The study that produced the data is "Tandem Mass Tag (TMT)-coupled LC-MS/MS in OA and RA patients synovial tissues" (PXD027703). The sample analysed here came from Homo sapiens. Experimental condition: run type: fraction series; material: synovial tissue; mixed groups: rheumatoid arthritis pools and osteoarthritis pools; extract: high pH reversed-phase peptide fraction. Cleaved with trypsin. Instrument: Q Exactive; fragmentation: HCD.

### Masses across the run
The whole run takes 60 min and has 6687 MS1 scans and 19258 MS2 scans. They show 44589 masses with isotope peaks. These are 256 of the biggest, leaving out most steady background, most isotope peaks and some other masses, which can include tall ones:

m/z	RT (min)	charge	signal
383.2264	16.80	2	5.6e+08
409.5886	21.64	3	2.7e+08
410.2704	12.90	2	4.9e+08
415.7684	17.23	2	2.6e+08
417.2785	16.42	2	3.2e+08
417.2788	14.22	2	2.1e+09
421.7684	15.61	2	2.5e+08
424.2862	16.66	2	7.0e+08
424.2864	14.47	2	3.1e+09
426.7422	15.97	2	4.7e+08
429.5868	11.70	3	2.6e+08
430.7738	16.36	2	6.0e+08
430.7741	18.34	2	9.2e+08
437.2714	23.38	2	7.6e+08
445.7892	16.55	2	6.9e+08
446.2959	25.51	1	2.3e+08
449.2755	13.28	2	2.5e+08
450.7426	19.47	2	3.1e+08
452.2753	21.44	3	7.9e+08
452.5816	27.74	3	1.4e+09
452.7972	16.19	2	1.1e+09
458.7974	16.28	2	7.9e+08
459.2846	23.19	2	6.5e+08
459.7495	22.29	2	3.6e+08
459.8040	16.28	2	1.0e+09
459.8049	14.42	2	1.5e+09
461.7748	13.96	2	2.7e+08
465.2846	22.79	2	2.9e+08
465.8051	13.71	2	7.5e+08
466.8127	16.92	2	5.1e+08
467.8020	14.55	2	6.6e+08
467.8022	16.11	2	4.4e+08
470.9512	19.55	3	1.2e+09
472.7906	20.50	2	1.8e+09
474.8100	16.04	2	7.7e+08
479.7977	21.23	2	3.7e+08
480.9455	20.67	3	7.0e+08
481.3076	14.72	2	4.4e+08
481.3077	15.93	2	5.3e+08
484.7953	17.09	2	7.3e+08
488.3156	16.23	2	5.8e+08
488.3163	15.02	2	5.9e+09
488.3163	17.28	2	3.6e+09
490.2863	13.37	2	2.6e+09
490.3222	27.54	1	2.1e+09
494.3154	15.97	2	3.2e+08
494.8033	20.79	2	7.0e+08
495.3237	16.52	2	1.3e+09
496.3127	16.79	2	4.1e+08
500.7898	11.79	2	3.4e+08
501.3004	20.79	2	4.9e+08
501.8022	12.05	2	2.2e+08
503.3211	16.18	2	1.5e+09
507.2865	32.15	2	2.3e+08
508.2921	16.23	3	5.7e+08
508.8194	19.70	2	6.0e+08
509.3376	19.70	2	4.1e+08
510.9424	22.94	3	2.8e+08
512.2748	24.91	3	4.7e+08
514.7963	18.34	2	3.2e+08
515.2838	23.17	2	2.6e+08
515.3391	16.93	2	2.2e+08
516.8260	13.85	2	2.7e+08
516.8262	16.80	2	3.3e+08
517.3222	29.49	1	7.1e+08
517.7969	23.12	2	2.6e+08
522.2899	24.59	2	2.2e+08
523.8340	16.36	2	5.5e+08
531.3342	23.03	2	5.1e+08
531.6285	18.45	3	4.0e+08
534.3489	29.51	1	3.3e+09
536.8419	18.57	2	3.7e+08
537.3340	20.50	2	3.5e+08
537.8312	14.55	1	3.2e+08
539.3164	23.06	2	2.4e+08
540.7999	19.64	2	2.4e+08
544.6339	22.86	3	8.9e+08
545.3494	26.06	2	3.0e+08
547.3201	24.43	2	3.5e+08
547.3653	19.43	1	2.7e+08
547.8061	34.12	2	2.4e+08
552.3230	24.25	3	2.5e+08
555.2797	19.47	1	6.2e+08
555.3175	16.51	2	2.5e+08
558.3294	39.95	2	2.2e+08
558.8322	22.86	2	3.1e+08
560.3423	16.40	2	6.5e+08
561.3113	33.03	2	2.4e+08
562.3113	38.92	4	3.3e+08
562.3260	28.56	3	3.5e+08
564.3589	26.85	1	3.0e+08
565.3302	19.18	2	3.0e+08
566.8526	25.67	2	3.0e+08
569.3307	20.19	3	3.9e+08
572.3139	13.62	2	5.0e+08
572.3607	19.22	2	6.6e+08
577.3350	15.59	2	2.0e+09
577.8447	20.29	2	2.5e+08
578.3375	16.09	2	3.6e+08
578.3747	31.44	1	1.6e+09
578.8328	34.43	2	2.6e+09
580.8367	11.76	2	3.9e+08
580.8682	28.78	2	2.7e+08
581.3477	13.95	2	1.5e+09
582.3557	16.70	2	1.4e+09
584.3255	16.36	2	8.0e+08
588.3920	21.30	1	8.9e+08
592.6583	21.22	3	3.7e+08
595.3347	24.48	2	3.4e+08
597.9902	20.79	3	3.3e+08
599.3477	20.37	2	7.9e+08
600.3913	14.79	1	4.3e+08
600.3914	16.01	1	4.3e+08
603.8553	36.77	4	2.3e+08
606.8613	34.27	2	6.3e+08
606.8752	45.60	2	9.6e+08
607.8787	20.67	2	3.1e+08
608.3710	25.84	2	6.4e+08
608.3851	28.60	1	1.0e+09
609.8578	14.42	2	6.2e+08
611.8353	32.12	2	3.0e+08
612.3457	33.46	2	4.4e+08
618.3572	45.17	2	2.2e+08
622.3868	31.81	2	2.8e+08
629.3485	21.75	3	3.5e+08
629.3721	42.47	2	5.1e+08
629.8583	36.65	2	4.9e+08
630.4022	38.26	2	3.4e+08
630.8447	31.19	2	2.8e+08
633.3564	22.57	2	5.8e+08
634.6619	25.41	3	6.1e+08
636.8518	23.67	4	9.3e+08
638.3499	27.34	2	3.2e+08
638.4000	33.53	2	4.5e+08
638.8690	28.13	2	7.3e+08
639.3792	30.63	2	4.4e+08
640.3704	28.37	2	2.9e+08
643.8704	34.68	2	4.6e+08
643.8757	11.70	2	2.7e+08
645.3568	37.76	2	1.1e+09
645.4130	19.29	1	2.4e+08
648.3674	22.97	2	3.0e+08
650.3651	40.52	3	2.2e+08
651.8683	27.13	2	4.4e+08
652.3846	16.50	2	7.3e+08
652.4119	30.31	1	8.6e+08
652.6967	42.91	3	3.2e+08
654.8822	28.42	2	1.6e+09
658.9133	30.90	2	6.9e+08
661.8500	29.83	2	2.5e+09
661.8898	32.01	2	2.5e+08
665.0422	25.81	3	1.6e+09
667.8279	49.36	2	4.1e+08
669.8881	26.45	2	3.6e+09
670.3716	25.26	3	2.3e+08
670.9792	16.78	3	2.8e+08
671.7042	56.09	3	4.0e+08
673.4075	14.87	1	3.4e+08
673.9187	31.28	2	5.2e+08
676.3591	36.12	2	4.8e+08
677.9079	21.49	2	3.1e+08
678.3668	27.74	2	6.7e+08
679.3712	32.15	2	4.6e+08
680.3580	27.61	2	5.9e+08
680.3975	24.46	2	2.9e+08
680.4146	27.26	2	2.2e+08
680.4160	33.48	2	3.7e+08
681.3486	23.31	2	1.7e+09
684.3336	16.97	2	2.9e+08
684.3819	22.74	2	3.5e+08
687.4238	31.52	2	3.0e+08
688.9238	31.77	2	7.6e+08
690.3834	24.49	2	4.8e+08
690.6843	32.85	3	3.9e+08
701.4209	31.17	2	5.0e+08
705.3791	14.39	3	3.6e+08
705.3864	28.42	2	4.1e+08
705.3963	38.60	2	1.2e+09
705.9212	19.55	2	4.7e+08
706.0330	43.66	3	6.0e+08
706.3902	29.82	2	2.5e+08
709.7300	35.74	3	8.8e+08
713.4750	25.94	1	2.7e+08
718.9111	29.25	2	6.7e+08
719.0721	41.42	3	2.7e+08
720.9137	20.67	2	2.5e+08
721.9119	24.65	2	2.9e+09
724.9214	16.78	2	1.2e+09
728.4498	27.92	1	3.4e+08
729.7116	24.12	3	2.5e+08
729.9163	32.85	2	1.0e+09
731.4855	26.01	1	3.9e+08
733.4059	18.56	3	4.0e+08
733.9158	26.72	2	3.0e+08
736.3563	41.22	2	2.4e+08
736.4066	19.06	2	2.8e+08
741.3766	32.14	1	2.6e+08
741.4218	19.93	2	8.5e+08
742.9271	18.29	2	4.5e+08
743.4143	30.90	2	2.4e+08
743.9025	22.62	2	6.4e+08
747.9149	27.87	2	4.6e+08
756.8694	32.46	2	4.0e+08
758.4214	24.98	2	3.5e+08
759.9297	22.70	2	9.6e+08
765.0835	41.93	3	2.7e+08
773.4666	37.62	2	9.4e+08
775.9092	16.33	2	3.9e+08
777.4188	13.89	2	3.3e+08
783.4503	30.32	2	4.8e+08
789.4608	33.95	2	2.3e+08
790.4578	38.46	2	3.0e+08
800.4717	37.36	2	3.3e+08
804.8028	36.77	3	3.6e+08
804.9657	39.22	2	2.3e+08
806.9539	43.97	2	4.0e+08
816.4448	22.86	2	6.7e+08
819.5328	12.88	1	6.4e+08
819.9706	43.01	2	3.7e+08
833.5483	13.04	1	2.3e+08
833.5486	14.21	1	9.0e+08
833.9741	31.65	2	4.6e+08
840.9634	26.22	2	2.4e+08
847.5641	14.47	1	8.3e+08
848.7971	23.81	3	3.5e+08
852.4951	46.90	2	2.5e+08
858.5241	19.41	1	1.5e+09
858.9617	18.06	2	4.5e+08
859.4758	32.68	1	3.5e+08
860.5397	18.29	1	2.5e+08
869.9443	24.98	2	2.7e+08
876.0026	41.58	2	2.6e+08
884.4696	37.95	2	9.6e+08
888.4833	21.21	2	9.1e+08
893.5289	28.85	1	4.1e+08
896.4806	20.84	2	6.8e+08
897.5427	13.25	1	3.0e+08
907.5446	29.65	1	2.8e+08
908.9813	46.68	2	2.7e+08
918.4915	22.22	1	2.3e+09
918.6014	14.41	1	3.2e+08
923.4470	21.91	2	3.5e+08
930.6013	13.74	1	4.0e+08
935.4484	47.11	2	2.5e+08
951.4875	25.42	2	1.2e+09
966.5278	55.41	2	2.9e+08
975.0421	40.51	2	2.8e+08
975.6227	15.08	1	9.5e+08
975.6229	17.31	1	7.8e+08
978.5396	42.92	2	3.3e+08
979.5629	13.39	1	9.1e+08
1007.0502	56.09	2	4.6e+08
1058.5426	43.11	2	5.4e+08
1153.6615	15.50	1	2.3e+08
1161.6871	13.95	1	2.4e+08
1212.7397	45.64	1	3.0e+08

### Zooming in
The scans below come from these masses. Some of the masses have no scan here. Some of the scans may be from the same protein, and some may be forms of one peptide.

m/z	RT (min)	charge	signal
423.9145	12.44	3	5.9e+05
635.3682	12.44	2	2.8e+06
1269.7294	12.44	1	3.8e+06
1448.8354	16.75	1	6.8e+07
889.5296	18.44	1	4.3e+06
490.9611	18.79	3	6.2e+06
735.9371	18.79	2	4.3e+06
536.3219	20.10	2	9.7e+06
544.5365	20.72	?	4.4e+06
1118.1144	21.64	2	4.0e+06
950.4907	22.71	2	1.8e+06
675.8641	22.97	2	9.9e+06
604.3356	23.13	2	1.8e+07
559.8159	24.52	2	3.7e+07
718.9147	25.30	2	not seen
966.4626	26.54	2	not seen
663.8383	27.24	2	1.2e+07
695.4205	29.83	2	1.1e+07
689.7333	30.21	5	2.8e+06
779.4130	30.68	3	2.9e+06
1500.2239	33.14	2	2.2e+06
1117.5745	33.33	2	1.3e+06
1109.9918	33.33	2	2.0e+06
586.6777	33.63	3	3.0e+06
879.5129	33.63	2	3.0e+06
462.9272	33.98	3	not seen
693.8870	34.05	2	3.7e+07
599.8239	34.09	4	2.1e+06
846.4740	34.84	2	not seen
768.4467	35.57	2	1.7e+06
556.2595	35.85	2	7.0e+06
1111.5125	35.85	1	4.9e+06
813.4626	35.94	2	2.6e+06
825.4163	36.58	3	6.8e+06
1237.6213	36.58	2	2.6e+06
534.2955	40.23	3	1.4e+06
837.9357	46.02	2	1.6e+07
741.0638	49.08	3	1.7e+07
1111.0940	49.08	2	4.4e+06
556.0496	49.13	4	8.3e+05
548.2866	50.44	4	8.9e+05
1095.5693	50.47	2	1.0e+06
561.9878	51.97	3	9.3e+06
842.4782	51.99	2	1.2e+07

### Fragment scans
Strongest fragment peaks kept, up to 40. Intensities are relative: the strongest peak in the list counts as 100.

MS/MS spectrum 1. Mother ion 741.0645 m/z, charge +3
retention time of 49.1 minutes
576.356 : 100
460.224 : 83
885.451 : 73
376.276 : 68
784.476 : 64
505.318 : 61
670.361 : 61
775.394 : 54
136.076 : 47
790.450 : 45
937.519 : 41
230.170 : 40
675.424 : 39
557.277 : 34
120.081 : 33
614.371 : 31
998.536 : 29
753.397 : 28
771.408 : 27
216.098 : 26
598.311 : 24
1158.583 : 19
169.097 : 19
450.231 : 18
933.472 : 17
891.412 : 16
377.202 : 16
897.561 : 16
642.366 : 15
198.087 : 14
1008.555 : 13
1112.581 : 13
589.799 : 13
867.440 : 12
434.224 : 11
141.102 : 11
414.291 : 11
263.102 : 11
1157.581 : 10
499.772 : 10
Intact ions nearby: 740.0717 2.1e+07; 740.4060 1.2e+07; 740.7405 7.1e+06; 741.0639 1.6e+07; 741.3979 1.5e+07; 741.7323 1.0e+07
Peptide call: [TMT6plex]-DDPLTNLNTAFDVAEK[TMT6plex] (0.99)
Fragment annotation: imm. F at 120.081, int TN-H2O at 198.087, int TN at 216.098, whole tag at 230.170, int FD at 263.102, y1 at 376.276, b2 at 460.224, y2 at 505.318, b3 at 557.277, y3 at 576.356, a4 at 642.366, b4 at 670.361, y4 at 675.424, b5-H2O at 753.397, b5 at 771.408, y5 at 790.450, b6-H2O at 867.440, b6 at 885.451, y6 at 937.519, b7 at 998.536, y7 at 1008.555, b8 at 1112.581
Another precursor seems to contribute: [TMT6plex]-AIAELGIYPAVDPLDSTSR, 3+, precursor 739.74. Ions: b2 at 414.291, y4 at 450.231, b4 at 614.371, y7 at 775.394, b6 at 784.476, b7 at 897.561, y11 at 1157.581

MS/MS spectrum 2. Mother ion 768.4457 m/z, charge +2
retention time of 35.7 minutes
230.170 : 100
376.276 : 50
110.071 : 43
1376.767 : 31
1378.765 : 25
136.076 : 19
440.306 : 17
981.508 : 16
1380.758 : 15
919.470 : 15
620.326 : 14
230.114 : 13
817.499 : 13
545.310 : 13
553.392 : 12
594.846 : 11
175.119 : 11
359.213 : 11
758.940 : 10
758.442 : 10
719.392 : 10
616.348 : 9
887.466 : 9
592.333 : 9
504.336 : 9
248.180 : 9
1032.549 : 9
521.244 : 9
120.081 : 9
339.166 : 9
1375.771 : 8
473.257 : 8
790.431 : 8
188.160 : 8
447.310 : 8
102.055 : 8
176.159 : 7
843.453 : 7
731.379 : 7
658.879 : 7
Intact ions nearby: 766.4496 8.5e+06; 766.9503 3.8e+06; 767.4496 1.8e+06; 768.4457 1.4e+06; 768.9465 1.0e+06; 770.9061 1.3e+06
Peptide call: [TMT6plex]-ENFVAEIQK[TMT6plex] (0.99)
Fragment annotation: imm. E at 102.055, imm. F at 120.081, whole tag at 230.170, b1 at 359.213, y1 at 376.276, b2 at 473.257, y2 at 504.336, a3 at 592.333, b3 at 620.326, b4 at 719.392, b5 at 790.431, y5 at 817.499, b6 at 919.470, b7 at 1032.549

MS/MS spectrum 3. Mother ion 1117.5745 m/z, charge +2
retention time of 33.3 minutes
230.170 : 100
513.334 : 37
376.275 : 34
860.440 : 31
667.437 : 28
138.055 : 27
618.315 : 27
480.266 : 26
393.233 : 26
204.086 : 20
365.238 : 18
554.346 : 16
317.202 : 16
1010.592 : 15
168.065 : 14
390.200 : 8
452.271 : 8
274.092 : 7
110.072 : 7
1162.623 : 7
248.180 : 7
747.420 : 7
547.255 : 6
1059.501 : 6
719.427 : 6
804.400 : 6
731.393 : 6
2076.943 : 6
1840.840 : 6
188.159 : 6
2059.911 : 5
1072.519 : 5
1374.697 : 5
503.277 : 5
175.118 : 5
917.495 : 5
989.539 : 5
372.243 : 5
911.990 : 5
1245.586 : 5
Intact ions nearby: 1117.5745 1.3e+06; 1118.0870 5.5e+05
Peptide call: [TMT6plex]-C[Carbamidomethyl]IDLEPDNATTYVHK[TMT6plex] (0.99)
Fragment annotation: imm. H at 110.072, whole tag at 230.170, y1 at 376.275, b1 at 390.200, b2 at 503.277, y2 at 513.334, b3 at 618.315, b4 at 731.393, b5 at 860.440, b7 at 1072.519, y8 at 1162.623, y10 at 1374.697, b14-H2O at 1840.840

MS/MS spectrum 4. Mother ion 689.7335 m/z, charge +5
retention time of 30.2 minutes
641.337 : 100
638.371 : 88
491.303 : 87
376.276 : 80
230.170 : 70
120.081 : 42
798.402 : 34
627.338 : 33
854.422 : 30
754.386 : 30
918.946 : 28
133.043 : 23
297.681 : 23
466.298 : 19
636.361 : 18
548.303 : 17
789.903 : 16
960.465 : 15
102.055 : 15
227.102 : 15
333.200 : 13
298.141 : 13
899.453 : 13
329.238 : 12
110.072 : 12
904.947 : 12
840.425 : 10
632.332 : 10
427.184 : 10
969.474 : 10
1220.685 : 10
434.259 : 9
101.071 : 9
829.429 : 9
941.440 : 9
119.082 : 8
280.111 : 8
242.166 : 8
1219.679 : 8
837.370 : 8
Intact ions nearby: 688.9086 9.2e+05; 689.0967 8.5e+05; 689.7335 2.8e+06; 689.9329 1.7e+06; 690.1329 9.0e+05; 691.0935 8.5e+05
Peptide call: [TMT6plex]-VHQAAPLSDAPHDDAHGNFQYDHEAFLGR (0.60); other (0.40)
Fragment annotation: imm. Q at 101.071, imm. E at 102.055, imm. H at 110.072, imm. F at 120.081, whole tag at 230.170, b3 2+ at 297.681, b1 at 329.238, b4 2+ at 333.200, b2 at 466.298, y7 at 829.429, y14-NH3 2+ at 837.370

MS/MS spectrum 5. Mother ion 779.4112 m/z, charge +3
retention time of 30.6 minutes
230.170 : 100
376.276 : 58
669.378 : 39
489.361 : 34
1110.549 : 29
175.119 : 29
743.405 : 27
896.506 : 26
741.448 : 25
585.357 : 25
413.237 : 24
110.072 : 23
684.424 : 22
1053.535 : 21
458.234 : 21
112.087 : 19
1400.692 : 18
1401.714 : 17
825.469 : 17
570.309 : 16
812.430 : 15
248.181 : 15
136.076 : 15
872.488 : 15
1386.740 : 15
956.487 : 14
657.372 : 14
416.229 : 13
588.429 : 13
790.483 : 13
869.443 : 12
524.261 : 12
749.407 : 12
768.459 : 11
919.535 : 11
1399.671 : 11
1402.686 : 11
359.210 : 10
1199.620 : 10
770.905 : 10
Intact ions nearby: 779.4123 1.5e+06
Peptide call: [TMT6plex]-AVNAVGMSENSQESDVIK[TMT6plex] (0.99)
Fragment annotation: whole tag at 230.170, y1 at 376.276, y2 at 489.361, b4 at 585.357, y3 at 588.429, b5 at 684.424, b6 at 741.448, y5 at 790.483, b7 at 872.488, y6 at 919.535

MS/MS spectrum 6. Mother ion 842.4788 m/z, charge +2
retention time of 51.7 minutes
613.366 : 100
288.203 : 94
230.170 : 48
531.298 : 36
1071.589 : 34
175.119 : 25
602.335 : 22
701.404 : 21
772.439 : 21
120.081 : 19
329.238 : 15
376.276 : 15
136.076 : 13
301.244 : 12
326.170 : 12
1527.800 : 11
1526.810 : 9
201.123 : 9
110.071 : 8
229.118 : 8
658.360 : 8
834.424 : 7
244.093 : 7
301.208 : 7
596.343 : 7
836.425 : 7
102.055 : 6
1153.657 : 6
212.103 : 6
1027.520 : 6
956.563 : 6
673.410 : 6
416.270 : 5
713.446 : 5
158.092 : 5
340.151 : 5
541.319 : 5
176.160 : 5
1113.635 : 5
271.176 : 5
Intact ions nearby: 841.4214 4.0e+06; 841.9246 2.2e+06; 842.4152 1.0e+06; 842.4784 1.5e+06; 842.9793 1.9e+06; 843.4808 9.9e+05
Peptide call: [TMT6plex]-VSDAVAALDPLDLR (0.99)
Fragment annotation: y1-NH3 at 158.092, y1 at 175.119, int LD-CO at 201.123, int LD at 229.118, whole tag at 230.170, y2-NH3 at 271.176, y2 at 288.203, a1 at 301.244, int LDP at 326.170, b1 at 329.238, b2 at 416.270, b3 at 531.298, y5-NH3 at 596.343, b4 at 602.335, y5 at 613.366, a5 at 673.410, b5 at 701.404, b6 at 772.439, b8 at 956.563, b9 at 1071.589, y11 at 1153.657

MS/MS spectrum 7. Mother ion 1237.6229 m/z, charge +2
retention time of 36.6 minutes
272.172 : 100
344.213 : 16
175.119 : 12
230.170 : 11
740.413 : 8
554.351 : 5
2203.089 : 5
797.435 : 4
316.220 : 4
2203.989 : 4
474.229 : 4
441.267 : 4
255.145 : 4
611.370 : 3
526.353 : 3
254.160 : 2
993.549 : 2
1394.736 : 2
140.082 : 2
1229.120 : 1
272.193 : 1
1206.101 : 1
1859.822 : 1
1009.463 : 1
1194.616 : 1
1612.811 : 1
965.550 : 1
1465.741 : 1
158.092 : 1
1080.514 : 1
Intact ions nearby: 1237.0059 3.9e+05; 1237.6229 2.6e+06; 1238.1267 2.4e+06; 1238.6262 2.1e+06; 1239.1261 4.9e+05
Peptide call: [TMT6plex]-NPLGEGPVSNTVAFSTESADPR (0.99)
Fragment annotation: y1-NH3 at 158.092, y1 at 175.119, whole tag at 230.170, y2-H2O at 254.160, y2-NH3 at 255.145, y2 at 272.172, a1 at 316.220, b1 at 344.213, b2 at 441.267, a3 at 526.353, b3 at 554.351, b4 at 611.370, b5 at 740.413, b6 at 797.435, b8 at 993.549, y9 at 1009.463, b10 at 1194.616, precursor-NH3 2+ at 1229.120, b12 at 1394.736, b20 at 2203.089

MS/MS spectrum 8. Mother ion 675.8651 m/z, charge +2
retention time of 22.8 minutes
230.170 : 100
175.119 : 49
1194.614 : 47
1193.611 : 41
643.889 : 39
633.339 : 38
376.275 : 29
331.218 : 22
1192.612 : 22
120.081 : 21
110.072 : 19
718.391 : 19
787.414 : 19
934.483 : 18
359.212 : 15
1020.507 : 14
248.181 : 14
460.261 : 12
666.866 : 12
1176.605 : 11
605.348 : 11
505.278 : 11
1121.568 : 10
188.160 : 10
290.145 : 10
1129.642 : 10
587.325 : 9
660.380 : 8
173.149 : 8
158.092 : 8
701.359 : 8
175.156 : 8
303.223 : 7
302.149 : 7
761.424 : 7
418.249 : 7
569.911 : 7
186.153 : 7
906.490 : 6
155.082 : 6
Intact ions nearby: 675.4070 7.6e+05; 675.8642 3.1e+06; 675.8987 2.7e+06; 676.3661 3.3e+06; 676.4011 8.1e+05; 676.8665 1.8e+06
Peptide call: [TMT6plex]-TSSQPGFLER (0.99)
Fragment annotation: imm. F at 120.081, y1-NH3 at 158.092, y1 at 175.119, whole tag at 230.170, int PGF at 302.149, a1 at 303.223, b1 at 331.218, b2 at 418.249, b3 at 505.278, a4 at 605.348, b4 at 633.339, y6-NH3 at 701.359, y6 at 718.391, b6 at 787.414, a7 at 906.490, b7 at 934.483, y9 at 1020.507, b9 at 1176.605

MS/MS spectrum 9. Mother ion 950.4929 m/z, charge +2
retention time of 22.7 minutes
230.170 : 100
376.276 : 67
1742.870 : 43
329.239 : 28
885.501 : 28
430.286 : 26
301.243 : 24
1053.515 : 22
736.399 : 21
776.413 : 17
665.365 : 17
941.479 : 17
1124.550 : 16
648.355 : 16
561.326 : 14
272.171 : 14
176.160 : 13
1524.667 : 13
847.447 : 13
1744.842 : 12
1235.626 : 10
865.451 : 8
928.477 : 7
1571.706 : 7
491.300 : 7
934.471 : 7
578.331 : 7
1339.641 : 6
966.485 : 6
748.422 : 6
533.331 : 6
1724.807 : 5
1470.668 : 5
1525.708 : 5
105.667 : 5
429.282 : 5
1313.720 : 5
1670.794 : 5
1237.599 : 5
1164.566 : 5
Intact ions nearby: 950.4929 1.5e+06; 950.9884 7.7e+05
Peptide call: [TMT6plex]-VTMSQASTEASSDK[TMT6plex] (0.99)
Fragment annotation: whole tag at 230.170, a1 at 301.243, b1 at 329.239, y1 at 376.276, b2 at 430.286, y2 at 491.300, a3 at 533.331, b3 at 561.326, y3 at 578.331, b4 at 648.355, y4 at 665.365, y5 at 736.399, a5 at 748.422, b5 at 776.413, b6 at 847.447, y6 at 865.451, b7 at 934.471, precursor-H2O 2+ at 941.479, y7 at 966.485, y8 at 1053.515, y9 at 1124.550, b9 at 1164.566, b10 at 1235.626, y11 at 1339.641, y12 at 1470.668, b13 at 1524.667, y13 at 1571.706

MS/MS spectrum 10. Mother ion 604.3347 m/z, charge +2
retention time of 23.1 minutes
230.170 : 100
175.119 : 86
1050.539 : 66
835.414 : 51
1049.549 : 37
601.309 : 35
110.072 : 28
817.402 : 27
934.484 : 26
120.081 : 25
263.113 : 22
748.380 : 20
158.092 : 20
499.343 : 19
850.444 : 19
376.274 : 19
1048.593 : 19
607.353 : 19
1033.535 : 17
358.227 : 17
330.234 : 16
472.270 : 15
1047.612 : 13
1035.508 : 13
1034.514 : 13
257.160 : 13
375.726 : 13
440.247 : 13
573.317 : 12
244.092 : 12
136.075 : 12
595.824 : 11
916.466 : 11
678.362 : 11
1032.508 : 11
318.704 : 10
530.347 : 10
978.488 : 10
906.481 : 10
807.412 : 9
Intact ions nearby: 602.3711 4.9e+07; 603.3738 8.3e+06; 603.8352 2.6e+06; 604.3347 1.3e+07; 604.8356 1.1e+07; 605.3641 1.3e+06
Peptide call: [TMT6plex]-QNEFSVVR (0.99)
Fragment annotation: imm. F at 120.081, y1-NH3 at 158.092, y1 at 175.119, whole tag at 230.170, int NE at 244.092, y2-NH3 at 257.160, a1 at 330.234, b1 at 358.227, b2 at 472.270, a3 at 573.317, precursor-NH3 2+ at 595.824, b3 at 601.309, y5 at 607.353, b4 at 748.380, a5 at 807.412, b5-H2O at 817.402, b5 at 835.414, y7 at 850.444, a6 at 906.481, b6-H2O at 916.466, b6 at 934.484, b7 at 1033.535

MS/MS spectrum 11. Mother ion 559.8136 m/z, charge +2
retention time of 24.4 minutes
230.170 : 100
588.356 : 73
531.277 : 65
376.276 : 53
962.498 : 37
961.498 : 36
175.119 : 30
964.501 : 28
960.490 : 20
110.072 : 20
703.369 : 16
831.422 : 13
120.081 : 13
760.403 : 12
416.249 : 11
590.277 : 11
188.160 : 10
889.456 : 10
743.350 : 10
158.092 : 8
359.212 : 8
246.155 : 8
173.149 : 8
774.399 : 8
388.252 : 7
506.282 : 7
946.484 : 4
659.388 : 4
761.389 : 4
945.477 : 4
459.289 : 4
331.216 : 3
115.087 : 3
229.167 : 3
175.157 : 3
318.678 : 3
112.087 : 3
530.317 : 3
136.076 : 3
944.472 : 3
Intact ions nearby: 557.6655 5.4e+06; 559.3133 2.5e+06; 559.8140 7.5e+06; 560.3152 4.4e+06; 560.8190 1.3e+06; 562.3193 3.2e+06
Peptide call: [TMT6plex]-EAC[Carbamidomethyl]LAGLR (0.98)
Fragment annotation: imm. R-NH3 at 112.087, y1-NH3 at 158.092, y1 at 175.119, whole tag at 230.170, a1 at 331.216, b1 at 359.212, b3 at 590.277, b4 at 703.369, y7 at 760.403, b5 at 774.399, b6 at 831.422

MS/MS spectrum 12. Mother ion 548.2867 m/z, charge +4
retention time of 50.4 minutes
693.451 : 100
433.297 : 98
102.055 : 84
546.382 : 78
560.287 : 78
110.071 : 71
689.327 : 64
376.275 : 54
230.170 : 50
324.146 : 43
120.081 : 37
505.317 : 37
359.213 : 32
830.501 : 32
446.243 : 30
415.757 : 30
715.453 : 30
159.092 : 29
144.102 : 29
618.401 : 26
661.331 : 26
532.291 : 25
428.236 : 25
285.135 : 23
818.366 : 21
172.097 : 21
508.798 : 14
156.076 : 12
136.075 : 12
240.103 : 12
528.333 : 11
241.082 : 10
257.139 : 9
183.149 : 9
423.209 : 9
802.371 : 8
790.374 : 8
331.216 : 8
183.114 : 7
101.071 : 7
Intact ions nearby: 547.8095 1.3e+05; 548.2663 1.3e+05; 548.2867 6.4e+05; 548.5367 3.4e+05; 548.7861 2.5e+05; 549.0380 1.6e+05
Peptide call: [TMT6plex]-ESNEEEQVWHFLGK[TMT6plex] (0.99)
Fragment annotation: imm. Q at 101.071, imm. E at 102.055, imm. H at 110.071, imm. F at 120.081, imm. W at 159.092, whole tag at 230.170, int HF-CO at 257.139, int HF at 285.135, int WH at 324.146, a1 at 331.216, b1 at 359.213, y1 at 376.275, y5 2+ at 415.757, b2-H2O at 428.236, y2 at 433.297, b2 at 446.243, y6 2+ at 508.798, a3 at 532.291, y3 at 546.382, b3 at 560.287, a4 at 661.331, b4 at 689.327, y4 at 693.451, a5 at 790.374, b5 at 818.366, y5 at 830.501

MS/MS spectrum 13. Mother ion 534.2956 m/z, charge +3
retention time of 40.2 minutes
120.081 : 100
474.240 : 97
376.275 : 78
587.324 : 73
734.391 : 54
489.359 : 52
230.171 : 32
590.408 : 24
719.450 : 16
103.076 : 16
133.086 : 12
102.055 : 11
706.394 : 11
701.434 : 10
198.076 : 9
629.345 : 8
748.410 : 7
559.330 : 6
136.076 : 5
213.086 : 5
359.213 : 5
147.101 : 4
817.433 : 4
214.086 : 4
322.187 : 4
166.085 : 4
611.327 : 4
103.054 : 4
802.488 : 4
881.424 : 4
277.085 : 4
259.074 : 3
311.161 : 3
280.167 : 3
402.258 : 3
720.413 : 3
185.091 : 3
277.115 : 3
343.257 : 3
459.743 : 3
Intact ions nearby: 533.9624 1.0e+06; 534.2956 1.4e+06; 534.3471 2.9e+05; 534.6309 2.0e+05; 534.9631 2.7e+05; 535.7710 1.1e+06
Peptide call: [TMT6plex]-EDIFM[Oxidation]ETLK[TMT6plex] selected as M+1 (0.99)
Fragment annotation: imm. E at 102.055, imm. F at 120.081, whole tag at 230.171, int M[Oxidation]E-H2O at 259.074, int M[Oxidation]E at 277.085, b1 at 359.213, y1 at 376.275, b2 at 474.240, y2 at 489.359, a3 at 559.330, b3 at 587.324, y3 at 590.408, y4-H2O at 701.434, a4 at 706.394, y4 at 719.450, b4 at 734.391, y5-CH4SO at 802.488, b5-CH4SO at 817.433, b5 at 881.424

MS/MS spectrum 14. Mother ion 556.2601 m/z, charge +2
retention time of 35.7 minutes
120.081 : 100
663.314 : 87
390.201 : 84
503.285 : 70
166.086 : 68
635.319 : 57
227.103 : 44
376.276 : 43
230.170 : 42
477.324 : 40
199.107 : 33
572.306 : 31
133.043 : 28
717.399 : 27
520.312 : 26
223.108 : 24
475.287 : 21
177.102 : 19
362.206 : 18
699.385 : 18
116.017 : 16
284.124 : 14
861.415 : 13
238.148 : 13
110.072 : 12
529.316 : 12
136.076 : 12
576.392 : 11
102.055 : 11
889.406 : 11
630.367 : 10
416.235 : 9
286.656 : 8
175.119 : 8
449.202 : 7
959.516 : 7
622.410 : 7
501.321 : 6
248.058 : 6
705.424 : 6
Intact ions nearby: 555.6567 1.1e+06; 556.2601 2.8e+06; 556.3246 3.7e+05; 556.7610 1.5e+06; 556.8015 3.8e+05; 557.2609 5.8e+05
Peptide call: [TMT6plex]-C[Carbamidomethyl]LC[Carbamidomethyl]PEGF (0.95)
Fragment annotation: imm. E at 102.055, imm. F at 120.081, imm. C(cam) at 133.043, y1 at 166.086, int PE-CO at 199.107, y2 at 223.108, int PE at 227.103, whole tag at 230.170, int PEG at 284.124, a1 at 362.206, b1 at 390.201, y4 at 449.202, a2 at 475.287, b2 at 503.285, a3 at 635.319, b3 at 663.314, a5 at 861.415, b5 at 889.406

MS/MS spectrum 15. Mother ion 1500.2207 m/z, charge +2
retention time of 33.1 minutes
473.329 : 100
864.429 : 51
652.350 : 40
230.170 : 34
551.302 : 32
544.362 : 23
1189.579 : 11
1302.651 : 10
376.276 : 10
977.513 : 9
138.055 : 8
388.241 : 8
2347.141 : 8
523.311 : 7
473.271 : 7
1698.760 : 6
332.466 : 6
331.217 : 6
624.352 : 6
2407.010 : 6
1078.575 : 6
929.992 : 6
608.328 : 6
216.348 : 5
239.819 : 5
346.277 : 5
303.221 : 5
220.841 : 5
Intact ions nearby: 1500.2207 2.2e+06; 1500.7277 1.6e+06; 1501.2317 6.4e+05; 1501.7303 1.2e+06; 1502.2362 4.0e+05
Peptide call: [TMT6plex]-TGYTPDITGTSC[Carbamidomethyl]VDLNEC[Carbamidomethyl]NQAPK[TMT6plex] (0.99)
Fragment annotation: whole tag at 230.170, a1 at 303.221, b1 at 331.217, y1 at 376.276, b2 at 388.241, y2 at 473.329, a3 at 523.311, y3 at 544.362, b3 at 551.302, a4 at 624.352, b4 at 652.350, b6 at 864.429, b7 at 977.513, b8 at 1078.575, y8 at 1189.579, y9 at 1302.651

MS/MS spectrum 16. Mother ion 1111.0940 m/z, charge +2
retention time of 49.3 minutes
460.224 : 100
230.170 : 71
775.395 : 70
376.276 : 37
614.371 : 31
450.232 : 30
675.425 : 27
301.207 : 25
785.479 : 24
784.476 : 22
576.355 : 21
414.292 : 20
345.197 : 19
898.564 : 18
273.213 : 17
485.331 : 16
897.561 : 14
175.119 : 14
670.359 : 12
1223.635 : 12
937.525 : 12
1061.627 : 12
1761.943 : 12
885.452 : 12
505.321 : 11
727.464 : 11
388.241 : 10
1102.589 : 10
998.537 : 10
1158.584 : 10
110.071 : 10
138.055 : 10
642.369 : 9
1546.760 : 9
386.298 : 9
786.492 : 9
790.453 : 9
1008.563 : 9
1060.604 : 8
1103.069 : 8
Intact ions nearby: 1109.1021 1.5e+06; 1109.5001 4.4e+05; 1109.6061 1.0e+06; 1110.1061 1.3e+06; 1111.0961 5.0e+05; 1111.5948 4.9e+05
Same neutral mass as scan 1, at another charge and at about the same time. Shared peaks include that scan's b7, y1, y2, y3, y4, y5, y6 and y7.
Peptide call: [TMT6plex]-DDPLTNLNTAFDVAEK[TMT6plex] (0.99)
Fragment annotation: whole tag at 230.170, b1 at 345.197, y1 at 376.276, b2 at 460.224, y2 at 505.321, y3 at 576.355, a4 at 642.369, b4 at 670.359, y4 at 675.425, y5 at 790.453, b6 at 885.452, y6 at 937.525, b7 at 998.537, y7 at 1008.563, precursor-NH3 2+ at 1102.589, y9 at 1223.635, b12 at 1546.760, y14 at 1761.943

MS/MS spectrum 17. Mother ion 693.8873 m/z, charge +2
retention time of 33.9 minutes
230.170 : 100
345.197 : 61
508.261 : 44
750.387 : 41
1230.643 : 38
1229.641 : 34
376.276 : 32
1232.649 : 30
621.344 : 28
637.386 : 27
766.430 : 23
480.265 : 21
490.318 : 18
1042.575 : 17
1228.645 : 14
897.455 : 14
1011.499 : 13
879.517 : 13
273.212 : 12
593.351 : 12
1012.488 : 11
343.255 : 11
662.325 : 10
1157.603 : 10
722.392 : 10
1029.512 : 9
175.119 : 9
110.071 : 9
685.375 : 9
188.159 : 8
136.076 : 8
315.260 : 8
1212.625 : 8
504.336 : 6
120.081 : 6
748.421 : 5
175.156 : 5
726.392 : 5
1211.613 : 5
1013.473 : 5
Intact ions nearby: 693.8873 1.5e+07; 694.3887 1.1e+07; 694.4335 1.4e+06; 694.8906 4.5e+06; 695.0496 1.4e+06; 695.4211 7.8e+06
Peptide call: [TMT6plex]-DYIEFNK[TMT6plex] (0.99)
Fragment annotation: imm. F at 120.081, imm. Y at 136.076, whole tag at 230.170, b1 at 345.197, y1 at 376.276, a2 at 480.265, y2 at 490.318, b2 at 508.261, a3 at 593.351, b3 at 621.344, y3 at 637.386, precursor-NH3 2+ at 685.375, a4 at 722.392, y4-H2O at 748.421, b4 at 750.387, y4 at 766.430, y5 at 879.517, b5 at 897.455, b6 at 1011.499, y6 at 1042.575

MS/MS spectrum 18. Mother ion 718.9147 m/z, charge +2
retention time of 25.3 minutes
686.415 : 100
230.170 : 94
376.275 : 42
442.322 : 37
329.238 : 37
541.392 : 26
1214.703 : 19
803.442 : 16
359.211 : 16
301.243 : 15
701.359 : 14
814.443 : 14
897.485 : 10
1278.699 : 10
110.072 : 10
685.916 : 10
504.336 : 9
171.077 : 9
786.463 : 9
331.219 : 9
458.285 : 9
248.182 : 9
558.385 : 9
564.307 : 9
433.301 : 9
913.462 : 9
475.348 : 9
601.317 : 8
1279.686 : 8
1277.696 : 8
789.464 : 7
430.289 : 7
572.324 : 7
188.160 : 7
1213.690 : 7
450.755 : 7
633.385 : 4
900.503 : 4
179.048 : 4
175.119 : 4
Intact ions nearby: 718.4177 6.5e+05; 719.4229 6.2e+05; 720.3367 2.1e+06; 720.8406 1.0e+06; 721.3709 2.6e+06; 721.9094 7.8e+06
Peptide call: [TMT6plex]-EVNEIM[Oxidation]VK[TMT6plex] selected as M+1 (0.99)
Fragment annotation: whole tag at 230.170, a1 at 331.219, b1 at 359.211, y1 at 376.275, a2 at 430.289, b2 at 458.285, y2 at 475.348, y3-CH4SO at 558.385, b3 at 572.324, precursor-CH4SO 2+ at 686.415, b4 at 701.359, b5 at 814.443, b6-CH4SO at 897.485

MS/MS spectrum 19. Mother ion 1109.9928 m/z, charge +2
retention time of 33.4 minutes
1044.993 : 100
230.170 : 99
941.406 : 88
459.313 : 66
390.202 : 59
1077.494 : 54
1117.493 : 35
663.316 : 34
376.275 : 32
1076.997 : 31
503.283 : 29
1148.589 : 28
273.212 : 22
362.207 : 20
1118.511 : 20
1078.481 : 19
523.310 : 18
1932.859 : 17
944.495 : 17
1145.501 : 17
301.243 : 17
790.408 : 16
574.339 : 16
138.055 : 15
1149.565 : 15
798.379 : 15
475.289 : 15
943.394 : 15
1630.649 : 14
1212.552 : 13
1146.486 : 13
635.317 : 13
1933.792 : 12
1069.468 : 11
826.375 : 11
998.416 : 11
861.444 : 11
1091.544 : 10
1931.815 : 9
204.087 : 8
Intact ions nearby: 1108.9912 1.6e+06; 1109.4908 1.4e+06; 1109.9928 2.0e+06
Peptide call: [TMT6plex]-C[Carbamidomethyl]LC[Carbamidomethyl]YDGFMASM[Oxidation]DM[Oxidation]K[TMT6plex] (0.55); [TMT6plex]-C[Carbamidomethyl]LC[Carbamidomethyl]YDGFM[Oxidation]ASMDM[Oxidation]K[TMT6plex] (0.45)
Same sequence; the site is what is uncertain.
Fragment annotation under the best match: whole tag at 230.170, a1 at 362.207, y1 at 376.275, b1 at 390.202, y2-CH4SO at 459.313, a2 at 475.289, b2 at 503.283, y2 at 523.310, y3-CH4SO at 574.339, a3 at 635.317, b3 at 663.316, a4 at 798.379, b4 at 826.375, b5 at 941.406, b6 at 998.416, a7 at 1117.493, b7 at 1145.501

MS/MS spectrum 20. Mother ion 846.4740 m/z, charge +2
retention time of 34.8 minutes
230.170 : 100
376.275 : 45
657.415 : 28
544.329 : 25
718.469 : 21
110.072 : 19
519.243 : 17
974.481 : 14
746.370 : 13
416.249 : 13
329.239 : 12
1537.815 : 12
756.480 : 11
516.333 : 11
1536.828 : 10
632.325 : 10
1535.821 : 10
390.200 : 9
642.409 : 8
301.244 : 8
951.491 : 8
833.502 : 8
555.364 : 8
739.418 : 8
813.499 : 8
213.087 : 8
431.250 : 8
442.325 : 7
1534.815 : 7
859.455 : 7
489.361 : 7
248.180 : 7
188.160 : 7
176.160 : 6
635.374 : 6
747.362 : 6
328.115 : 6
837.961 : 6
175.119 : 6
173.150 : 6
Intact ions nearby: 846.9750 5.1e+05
Peptide call: [TMT6plex]-C[Carbamidomethyl]EININ[Deamidated]GATLK[TMT6plex] (0.99)
Fragment annotation: whole tag at 230.170, y1 at 376.275, b1 at 390.200, y2 at 489.361, b2 at 519.243, b3 at 632.325, y5 at 718.469, b4 at 746.370, precursor-NH3 2+ at 837.961, b5 at 859.455, b6 at 974.481

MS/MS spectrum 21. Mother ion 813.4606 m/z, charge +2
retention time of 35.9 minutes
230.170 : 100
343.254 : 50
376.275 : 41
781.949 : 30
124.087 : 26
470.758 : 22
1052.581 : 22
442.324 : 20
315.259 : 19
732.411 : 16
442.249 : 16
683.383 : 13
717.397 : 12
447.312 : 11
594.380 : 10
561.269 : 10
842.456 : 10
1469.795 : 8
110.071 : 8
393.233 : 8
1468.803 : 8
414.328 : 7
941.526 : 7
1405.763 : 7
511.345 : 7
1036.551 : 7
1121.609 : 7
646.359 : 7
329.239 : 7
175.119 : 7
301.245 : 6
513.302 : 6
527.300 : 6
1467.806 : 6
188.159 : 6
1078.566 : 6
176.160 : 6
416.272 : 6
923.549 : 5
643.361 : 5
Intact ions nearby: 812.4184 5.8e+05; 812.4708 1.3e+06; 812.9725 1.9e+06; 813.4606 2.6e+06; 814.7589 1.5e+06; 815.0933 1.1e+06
Peptide call: [TMT6plex]-VSYASLADVDK[TMT6plex] (0.90)
Fragment annotation: whole tag at 230.170, a1 at 301.245, b1 at 329.239, y1 at 376.275, b2 at 416.272, b8 at 1036.551

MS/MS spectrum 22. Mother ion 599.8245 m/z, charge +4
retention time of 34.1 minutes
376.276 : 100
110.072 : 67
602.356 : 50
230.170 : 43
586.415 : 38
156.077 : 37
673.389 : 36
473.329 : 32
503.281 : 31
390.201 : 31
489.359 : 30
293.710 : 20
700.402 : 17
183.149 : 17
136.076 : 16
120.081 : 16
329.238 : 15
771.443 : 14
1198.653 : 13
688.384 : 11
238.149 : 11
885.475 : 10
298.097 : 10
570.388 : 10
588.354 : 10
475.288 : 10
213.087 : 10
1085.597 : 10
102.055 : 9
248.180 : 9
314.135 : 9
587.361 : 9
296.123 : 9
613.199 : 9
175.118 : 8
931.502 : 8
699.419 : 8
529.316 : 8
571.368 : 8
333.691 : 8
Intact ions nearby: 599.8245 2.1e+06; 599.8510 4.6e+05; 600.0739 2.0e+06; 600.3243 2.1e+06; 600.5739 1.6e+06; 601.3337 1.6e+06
Peptide call: [TMT6plex]-C[Carbamidomethyl]IVAPDTVIHC[Carbamidomethyl]EGEPIK[TMT6plex] (0.99)
Fragment annotation: imm. E at 102.055, imm. H at 110.072, int PD at 213.087, whole tag at 230.170, y3 2+ at 293.710, int PDT-H2O at 296.123, int HC[Carbamidomethyl] at 298.097, int PDT at 314.135, y1 at 376.276, b1 at 390.201, a2 at 475.288, y2 at 489.359, b2 at 503.281, y3 at 586.415, b3 at 602.356, b4 at 673.389, b6 at 885.475, b8 at 1085.597, b9 at 1198.653

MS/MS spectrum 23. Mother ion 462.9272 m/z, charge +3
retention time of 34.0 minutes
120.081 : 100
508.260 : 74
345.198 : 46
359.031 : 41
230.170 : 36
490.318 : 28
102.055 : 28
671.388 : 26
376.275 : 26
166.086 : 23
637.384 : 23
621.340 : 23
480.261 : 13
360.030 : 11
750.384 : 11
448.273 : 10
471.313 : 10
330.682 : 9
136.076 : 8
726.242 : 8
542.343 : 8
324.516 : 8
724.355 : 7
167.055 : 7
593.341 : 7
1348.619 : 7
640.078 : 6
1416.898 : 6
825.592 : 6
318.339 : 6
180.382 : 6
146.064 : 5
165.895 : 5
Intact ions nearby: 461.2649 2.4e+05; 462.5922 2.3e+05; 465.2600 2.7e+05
The same neutral mass as scan 17, in a different charge state and at about the same time. Recurring here: scan 17's b1, b2, b3, b4, y1, y2 and y3.
Peptide call: [TMT6plex]-DYIEFNK[TMT6plex] (0.99)
Fragment annotation: imm. E at 102.055, imm. F at 120.081, imm. Y at 136.076, whole tag at 230.170, b1 at 345.198, y1 at 376.275, a2 at 480.261, y2 at 490.318, b2 at 508.260, a3 at 593.341, b3 at 621.340, y3 at 637.384, b4 at 750.384

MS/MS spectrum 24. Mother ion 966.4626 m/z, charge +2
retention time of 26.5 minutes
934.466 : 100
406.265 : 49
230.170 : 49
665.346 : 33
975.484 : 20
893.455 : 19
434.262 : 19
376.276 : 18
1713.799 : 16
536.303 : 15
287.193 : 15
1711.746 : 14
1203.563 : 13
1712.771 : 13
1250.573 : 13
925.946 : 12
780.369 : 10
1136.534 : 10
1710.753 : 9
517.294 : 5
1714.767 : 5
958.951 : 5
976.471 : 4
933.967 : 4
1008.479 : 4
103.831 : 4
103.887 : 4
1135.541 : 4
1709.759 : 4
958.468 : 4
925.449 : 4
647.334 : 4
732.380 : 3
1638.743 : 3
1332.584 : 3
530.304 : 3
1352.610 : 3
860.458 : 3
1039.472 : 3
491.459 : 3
Peptide call: [TMT6plex]-GFM[Oxidation]TNGADIDEC[Carbamidomethyl]K[TMT6plex] (0.98)
Fragment annotation: whole tag at 230.170, b1 at 287.193, y1 at 376.276, a2 at 406.265, b2 at 434.262, b3-CH4SO at 517.294, y2 at 536.303, y3-H2O at 647.334, y3 at 665.346, b5-CH4SO at 732.380, y4 at 780.369, y5 at 893.455, precursor-CH4SO 2+ at 934.466, y6 at 1008.479, b8 at 1039.472, b9-NH3 at 1135.541, y8 at 1136.534, y9 at 1250.573

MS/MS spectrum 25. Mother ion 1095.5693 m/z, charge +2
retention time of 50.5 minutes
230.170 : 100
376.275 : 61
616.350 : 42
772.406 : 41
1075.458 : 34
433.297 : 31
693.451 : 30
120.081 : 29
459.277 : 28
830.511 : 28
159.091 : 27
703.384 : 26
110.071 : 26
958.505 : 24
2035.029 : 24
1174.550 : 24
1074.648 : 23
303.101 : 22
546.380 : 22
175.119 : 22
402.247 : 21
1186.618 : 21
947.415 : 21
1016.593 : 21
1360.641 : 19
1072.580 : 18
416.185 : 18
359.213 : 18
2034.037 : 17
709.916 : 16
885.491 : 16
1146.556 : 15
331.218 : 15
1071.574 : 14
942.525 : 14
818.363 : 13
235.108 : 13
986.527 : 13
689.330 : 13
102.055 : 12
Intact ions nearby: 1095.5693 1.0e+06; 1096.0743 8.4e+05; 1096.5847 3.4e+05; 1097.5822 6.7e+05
The same neutral mass as scan 12, at another charge and at about the same time. Shared peaks include scan 12's b1, b4, b5, y1, y2, y3, y4 and y5.
Peptide call: [TMT6plex]-ESNEEEQVWHFLGK[TMT6plex] (0.99)
Fragment annotation: imm. E at 102.055, imm. H at 110.071, imm. F at 120.081, imm. W at 159.091, whole tag at 230.170, a1 at 331.218, b1 at 359.213, y1 at 376.275, y2 at 433.297, y3 at 546.380, b4 at 689.330, y4 at 693.451, b5 at 818.363, y5 at 830.511, b6 at 947.415, y6 at 1016.593, b7 at 1075.458, a8 at 1146.556, b8 at 1174.550, b9 at 1360.641

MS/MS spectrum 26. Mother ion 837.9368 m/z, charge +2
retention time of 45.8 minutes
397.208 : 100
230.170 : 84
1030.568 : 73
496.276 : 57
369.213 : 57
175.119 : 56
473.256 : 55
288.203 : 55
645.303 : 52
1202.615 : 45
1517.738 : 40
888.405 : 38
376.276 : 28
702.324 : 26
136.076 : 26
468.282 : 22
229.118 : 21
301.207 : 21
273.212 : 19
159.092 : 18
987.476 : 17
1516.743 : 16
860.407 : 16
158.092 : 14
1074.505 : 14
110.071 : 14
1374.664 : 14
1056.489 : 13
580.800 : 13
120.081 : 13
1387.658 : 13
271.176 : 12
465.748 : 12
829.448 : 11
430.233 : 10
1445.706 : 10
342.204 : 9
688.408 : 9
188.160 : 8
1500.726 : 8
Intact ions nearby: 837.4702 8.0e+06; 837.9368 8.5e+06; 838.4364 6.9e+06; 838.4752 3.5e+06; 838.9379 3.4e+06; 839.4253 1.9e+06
Peptide call: [TMT6plex]-AGDGDGWVSLAELR (0.99)
Fragment annotation: y1-NH3 at 158.092, imm. W at 159.092, y1 at 175.119, whole tag at 230.170, y2-NH3 at 271.176, a1 at 273.212, y2 at 288.203, b1 at 301.207, b3 at 473.256, b5 at 645.303, b6 at 702.324, a7 at 860.407, b7 at 888.405, b8 at 987.476, y9 at 1030.568, b9-H2O at 1056.489, b9 at 1074.505, y11 at 1202.615, y13 at 1374.664, b12 at 1387.658

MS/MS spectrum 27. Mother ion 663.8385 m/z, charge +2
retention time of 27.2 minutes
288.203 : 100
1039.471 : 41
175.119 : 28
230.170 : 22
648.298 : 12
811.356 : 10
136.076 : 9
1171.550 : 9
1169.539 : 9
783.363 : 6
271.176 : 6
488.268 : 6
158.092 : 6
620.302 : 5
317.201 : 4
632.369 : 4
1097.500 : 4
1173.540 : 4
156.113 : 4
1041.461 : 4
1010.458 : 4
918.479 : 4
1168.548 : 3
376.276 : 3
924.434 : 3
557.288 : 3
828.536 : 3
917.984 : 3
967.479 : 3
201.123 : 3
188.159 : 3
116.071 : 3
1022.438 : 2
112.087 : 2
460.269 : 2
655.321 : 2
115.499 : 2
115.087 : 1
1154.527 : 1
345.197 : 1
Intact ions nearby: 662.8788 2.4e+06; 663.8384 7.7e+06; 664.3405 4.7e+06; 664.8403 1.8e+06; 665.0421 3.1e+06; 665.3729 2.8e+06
Peptide call: [TMT6plex]-SGNC[Carbamidomethyl]YLDIR (0.99)
Fragment annotation: imm. R-NH3 at 112.087, imm. Y at 136.076, y1-NH3 at 158.092, y1 at 175.119, whole tag at 230.170, y2-NH3 at 271.176, y2 at 288.203, b1 at 317.201, a3 at 460.269, b3 at 488.268, a4 at 620.302, b4 at 648.298, precursor-NH3 2+ at 655.321, a5 at 783.363, b5 at 811.356, b6 at 924.434, y8 at 1010.458, b7-NH3 at 1022.438, b7 at 1039.471

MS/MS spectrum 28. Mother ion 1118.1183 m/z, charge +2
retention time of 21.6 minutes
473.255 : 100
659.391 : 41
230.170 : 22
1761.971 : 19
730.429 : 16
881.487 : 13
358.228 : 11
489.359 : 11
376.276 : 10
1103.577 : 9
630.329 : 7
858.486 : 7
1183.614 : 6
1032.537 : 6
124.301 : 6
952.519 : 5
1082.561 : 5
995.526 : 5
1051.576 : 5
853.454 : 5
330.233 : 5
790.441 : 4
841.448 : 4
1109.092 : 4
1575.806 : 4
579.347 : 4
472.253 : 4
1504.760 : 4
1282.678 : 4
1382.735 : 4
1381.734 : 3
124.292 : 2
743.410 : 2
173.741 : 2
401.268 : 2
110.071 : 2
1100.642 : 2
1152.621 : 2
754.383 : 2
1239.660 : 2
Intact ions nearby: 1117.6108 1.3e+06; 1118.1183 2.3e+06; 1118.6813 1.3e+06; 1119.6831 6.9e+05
Peptide call: [TMT6plex]-QDPPSVVVTSHQAPGEK[TMT6plex] selected as M+1 (0.99)
Fragment annotation: imm. H at 110.071, whole tag at 230.170, a1 at 330.233, b1 at 358.228, y1 at 376.276, b2 at 473.255, int PPSVVV at 579.347, y4 at 659.391, y5 at 730.429, b5 at 754.383, y6-NH3 at 841.448, b6 at 853.454, y6 at 858.486, y15 2+ at 881.487, b7 at 952.519, y7 at 995.526, b8 at 1051.576, y8 at 1082.561, precursor-NH3 2+ at 1109.092, b9 at 1152.621, y9 at 1183.614, b10 at 1239.660, y10 at 1282.678, y11 at 1381.734, y11 isotope at 1382.735, b12 at 1504.760, b13 at 1575.806, y15 at 1761.971

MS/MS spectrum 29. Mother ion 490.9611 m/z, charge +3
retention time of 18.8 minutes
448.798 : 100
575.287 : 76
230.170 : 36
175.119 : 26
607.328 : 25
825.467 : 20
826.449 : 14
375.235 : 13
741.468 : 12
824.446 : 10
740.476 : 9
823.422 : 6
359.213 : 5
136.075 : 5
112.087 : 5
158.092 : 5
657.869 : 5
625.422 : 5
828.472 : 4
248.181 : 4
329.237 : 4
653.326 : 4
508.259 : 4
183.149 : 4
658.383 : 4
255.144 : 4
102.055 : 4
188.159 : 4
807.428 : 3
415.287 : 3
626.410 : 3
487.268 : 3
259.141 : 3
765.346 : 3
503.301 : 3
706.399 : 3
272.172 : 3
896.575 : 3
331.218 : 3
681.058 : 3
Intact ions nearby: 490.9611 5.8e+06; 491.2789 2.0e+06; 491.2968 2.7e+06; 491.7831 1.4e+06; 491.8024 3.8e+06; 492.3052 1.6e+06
Peptide call: [TMT6plex]-ETDPLGK[TMT6plex]PR (0.95)
Fragment annotation: imm. E at 102.055, imm. R-NH3 at 112.087, y1-NH3 at 158.092, y1 at 175.119, whole tag at 230.170, y2-NH3 at 255.144, y2 at 272.172, a1 at 331.218, b1 at 359.213, int GK[TMT6plex] at 415.287, y6 2+ at 448.798, b3 at 575.287, int PLGK[TMT6plex] at 625.422

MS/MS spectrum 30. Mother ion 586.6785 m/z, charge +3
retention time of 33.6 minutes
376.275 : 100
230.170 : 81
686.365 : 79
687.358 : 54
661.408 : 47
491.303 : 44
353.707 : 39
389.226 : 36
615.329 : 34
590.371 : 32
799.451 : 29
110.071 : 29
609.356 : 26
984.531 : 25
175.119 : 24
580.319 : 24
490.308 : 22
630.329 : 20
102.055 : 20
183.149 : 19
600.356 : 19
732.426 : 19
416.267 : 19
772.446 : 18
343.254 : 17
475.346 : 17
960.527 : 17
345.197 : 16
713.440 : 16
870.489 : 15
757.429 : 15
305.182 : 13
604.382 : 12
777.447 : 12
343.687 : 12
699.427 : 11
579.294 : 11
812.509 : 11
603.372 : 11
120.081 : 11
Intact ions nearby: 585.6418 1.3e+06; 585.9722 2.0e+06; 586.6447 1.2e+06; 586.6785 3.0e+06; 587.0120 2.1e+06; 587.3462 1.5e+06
Peptide call: [TMT6plex]-EAQGALANIAVDK[TMT6plex] (0.99)
Fragment annotation: imm. E at 102.055, whole tag at 230.170, y1 at 376.275, y2 at 491.303, y3 at 590.371, b4 at 615.329, y4 at 661.408, b5 at 686.365, b6 at 799.451, b7 at 870.489, b8 at 984.531

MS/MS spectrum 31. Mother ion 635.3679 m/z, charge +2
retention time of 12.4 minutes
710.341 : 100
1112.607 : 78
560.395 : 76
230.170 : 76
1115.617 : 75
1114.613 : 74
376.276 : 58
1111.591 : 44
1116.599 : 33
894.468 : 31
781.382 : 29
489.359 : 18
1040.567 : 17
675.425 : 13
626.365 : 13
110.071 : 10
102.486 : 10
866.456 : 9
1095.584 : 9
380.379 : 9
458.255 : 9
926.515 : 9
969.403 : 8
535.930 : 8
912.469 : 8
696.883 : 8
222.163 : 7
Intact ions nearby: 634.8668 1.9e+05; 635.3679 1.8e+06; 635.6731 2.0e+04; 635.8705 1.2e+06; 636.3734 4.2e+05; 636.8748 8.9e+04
Peptide call: [TMT6plex]-GGGGHDALK[TMT6plex] (0.99)
Fragment annotation: imm. H at 110.071, whole tag at 230.170, y1 at 376.276, b4 at 458.255, y2 at 489.359, y3 at 560.395, precursor-H2O 2+ at 626.365, y4 at 675.425, b6 at 710.341, b7 at 781.382, b8 at 894.468, y7 at 926.515

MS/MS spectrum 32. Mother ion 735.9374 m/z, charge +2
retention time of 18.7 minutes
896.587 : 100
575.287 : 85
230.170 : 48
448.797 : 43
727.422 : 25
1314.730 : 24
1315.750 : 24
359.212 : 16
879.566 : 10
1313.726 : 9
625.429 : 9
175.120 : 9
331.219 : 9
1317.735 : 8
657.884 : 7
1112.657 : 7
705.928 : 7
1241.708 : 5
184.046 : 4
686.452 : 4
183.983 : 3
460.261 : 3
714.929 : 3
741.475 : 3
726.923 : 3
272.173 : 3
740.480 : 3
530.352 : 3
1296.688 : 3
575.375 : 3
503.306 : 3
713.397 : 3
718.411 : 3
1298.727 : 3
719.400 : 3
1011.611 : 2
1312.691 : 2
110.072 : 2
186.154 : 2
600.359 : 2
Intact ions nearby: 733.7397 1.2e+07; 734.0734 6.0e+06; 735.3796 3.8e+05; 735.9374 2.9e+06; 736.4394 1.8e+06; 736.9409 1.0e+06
The same neutral mass as scan 29, at another charge and at about the same time. Shared peaks include scan 29's b1, b3, y1, y2 and y6 2+.
Peptide call: [TMT6plex]-ETDPLGK[TMT6plex]PR (0.99)
Fragment annotation: y1 at 175.120, whole tag at 230.170, y2 at 272.173, a1 at 331.219, b1 at 359.212, y6 2+ at 448.797, b2 at 460.261, b3 at 575.287, b7 2+ at 600.359, y4 at 686.452, precursor-H2O 2+ at 726.923, precursor-NH3 2+ at 727.422, y6-NH3 at 879.566, y6 at 896.587, y7 at 1011.611, y8 at 1112.657

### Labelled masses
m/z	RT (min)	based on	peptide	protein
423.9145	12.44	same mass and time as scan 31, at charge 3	[TMT6plex]-GGGGHDALK[TMT6plex]	FBN1
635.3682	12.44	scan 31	[TMT6plex]-GGGGHDALK[TMT6plex]	FBN1
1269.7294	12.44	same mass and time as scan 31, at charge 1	[TMT6plex]-GGGGHDALK[TMT6plex]	FBN1
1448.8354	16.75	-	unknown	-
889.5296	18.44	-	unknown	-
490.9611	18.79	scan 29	[TMT6plex]-ETDPLGK[TMT6plex]PR	ABI3BP
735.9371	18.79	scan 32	[TMT6plex]-ETDPLGK[TMT6plex]PR	ABI3BP
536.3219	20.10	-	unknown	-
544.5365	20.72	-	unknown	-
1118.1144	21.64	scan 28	[TMT6plex]-QDPPSVVVTSHQAPGEK[TMT6plex] selected as M+1	AZGP1
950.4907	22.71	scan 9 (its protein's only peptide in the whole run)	[TMT6plex]-VTMSQASTEASSDK[TMT6plex]	PADI2 (rests on one peptide)
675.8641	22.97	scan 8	[TMT6plex]-TSSQPGFLER	TMEM43
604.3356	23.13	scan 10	[TMT6plex]-QNEFSVVR	SNX6
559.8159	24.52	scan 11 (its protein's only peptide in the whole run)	[TMT6plex]-EAC[Carbamidomethyl]LAGLR	PGGT1B (rests on one peptide)
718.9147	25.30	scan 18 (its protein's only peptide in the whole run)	[TMT6plex]-EVNEIM[Oxidation]VK[TMT6plex] selected as M+1	ALDH1L2 (rests on one peptide)
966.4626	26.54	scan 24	[TMT6plex]-GFM[Oxidation]TNGADIDEC[Carbamidomethyl]K[TMT6plex]	FBN1
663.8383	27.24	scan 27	[TMT6plex]-SGNC[Carbamidomethyl]YLDIR	FBN1
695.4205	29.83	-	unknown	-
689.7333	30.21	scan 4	[TMT6plex]-VHQAAPLSDAPHDDAHGNFQYDHEAFLGR (uncertain)	RCN3, if the peptide is right
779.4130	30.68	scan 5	[TMT6plex]-AVNAVGMSENSQESDVIK[TMT6plex]	MYOM2
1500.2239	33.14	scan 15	[TMT6plex]-TGYTPDITGTSC[Carbamidomethyl]VDLNEC[Carbamidomethyl]NQAPK[TMT6plex]	FBN1
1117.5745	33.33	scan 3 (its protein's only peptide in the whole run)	[TMT6plex]-C[Carbamidomethyl]IDLEPDNATTYVHK[TMT6plex]	TOMM70 (rests on one peptide)
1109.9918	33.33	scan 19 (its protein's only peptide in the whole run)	[TMT6plex]-C[Carbamidomethyl]LC[Carbamidomethyl]YDGFMASM[Oxidation]DM[Oxidation]K[TMT6plex] (site uncertain)	FBN2 (rests on one peptide)
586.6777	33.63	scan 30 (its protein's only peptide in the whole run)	[TMT6plex]-EAQGALANIAVDK[TMT6plex]	HLA-DRA (rests on one peptide)
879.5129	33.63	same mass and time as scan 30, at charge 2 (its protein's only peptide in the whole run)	[TMT6plex]-EAQGALANIAVDK[TMT6plex]	HLA-DRA (rests on one peptide)
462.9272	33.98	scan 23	[TMT6plex]-DYIEFNK[TMT6plex]	AZGP1
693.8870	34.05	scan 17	[TMT6plex]-DYIEFNK[TMT6plex]	AZGP1
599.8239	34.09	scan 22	[TMT6plex]-C[Carbamidomethyl]IVAPDTVIHC[Carbamidomethyl]EGEPIK[TMT6plex]	VCP
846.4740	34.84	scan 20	[TMT6plex]-C[Carbamidomethyl]EININ[Deamidated]GATLK[TMT6plex]	FBN1
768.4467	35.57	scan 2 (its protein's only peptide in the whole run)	[TMT6plex]-ENFVAEIQK[TMT6plex]	HARS2 (rests on one peptide)
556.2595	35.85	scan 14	[TMT6plex]-C[Carbamidomethyl]LC[Carbamidomethyl]PEGF	FBN1 (or a close relative)
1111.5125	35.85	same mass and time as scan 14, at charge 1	[TMT6plex]-C[Carbamidomethyl]LC[Carbamidomethyl]PEGF	FBN1 (or a close relative)
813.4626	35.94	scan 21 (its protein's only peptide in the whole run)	[TMT6plex]-VSYASLADVDK[TMT6plex]	ALDH1L2 (rests on one peptide)
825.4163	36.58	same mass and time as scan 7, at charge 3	[TMT6plex]-NPLGEGPVSNTVAFSTESADPR	ABI3BP
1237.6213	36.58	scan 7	[TMT6plex]-NPLGEGPVSNTVAFSTESADPR	ABI3BP
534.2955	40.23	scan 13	[TMT6plex]-EDIFM[Oxidation]ETLK[TMT6plex] selected as M+1	AZGP1
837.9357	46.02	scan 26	[TMT6plex]-AGDGDGWVSLAELR	RCN3
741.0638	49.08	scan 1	[TMT6plex]-DDPLTNLNTAFDVAEK[TMT6plex]	ACTN1
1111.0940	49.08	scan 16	[TMT6plex]-DDPLTNLNTAFDVAEK[TMT6plex]	ACTN1
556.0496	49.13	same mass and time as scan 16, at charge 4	[TMT6plex]-DDPLTNLNTAFDVAEK[TMT6plex]	ACTN1
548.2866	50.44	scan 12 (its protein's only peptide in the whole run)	[TMT6plex]-ESNEEEQVWHFLGK[TMT6plex]	PPA2 (rests on one peptide)
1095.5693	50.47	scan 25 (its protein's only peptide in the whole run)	[TMT6plex]-ESNEEEQVWHFLGK[TMT6plex]	PPA2 (rests on one peptide)
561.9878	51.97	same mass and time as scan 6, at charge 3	[TMT6plex]-VSDAVAALDPLDLR	MYOM2
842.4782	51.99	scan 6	[TMT6plex]-VSDAVAALDPLDLR	MYOM2

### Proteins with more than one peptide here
- Scans 5 and 6: 2 peptides of Myomesin-2 (MYOM2, P54296). These scans cover residues 471-484 and 686-703 of its 1465 residues.
- Scans 7, 29 and 32: 2 peptides of Target of Nesh-SH3 (ABI3BP, Q7Z7G0). These scans cover residues 782-790 and 908-929 of its 1068 residues.
- Scans 13, 17, 23 and 28: 3 peptides of Zinc-alpha-2-glycoprotein (AZGP1, P25311). These scans cover residues 94-102, 143-149 and 204-220 of its 298 residues.
- Scans 14, 15, 20, 24, 27 and 31: 6 peptides of Fibrillin-1 (FBN1, P35555). These scans cover residues 46-54, 862-872, 1531-1539, 2038-2044, 2395-2407 and 2431-2453 of its 2871 residues. 1 of the peptides could also come from a close relative.
- Scans 18 and 21: 2 peptides of Mitochondrial 10-formyltetrahydrofolate dehydrogenase (ALDH1L2, Q3SY69). These scans cover residues 433-440 and 474-484 of its 923 residues.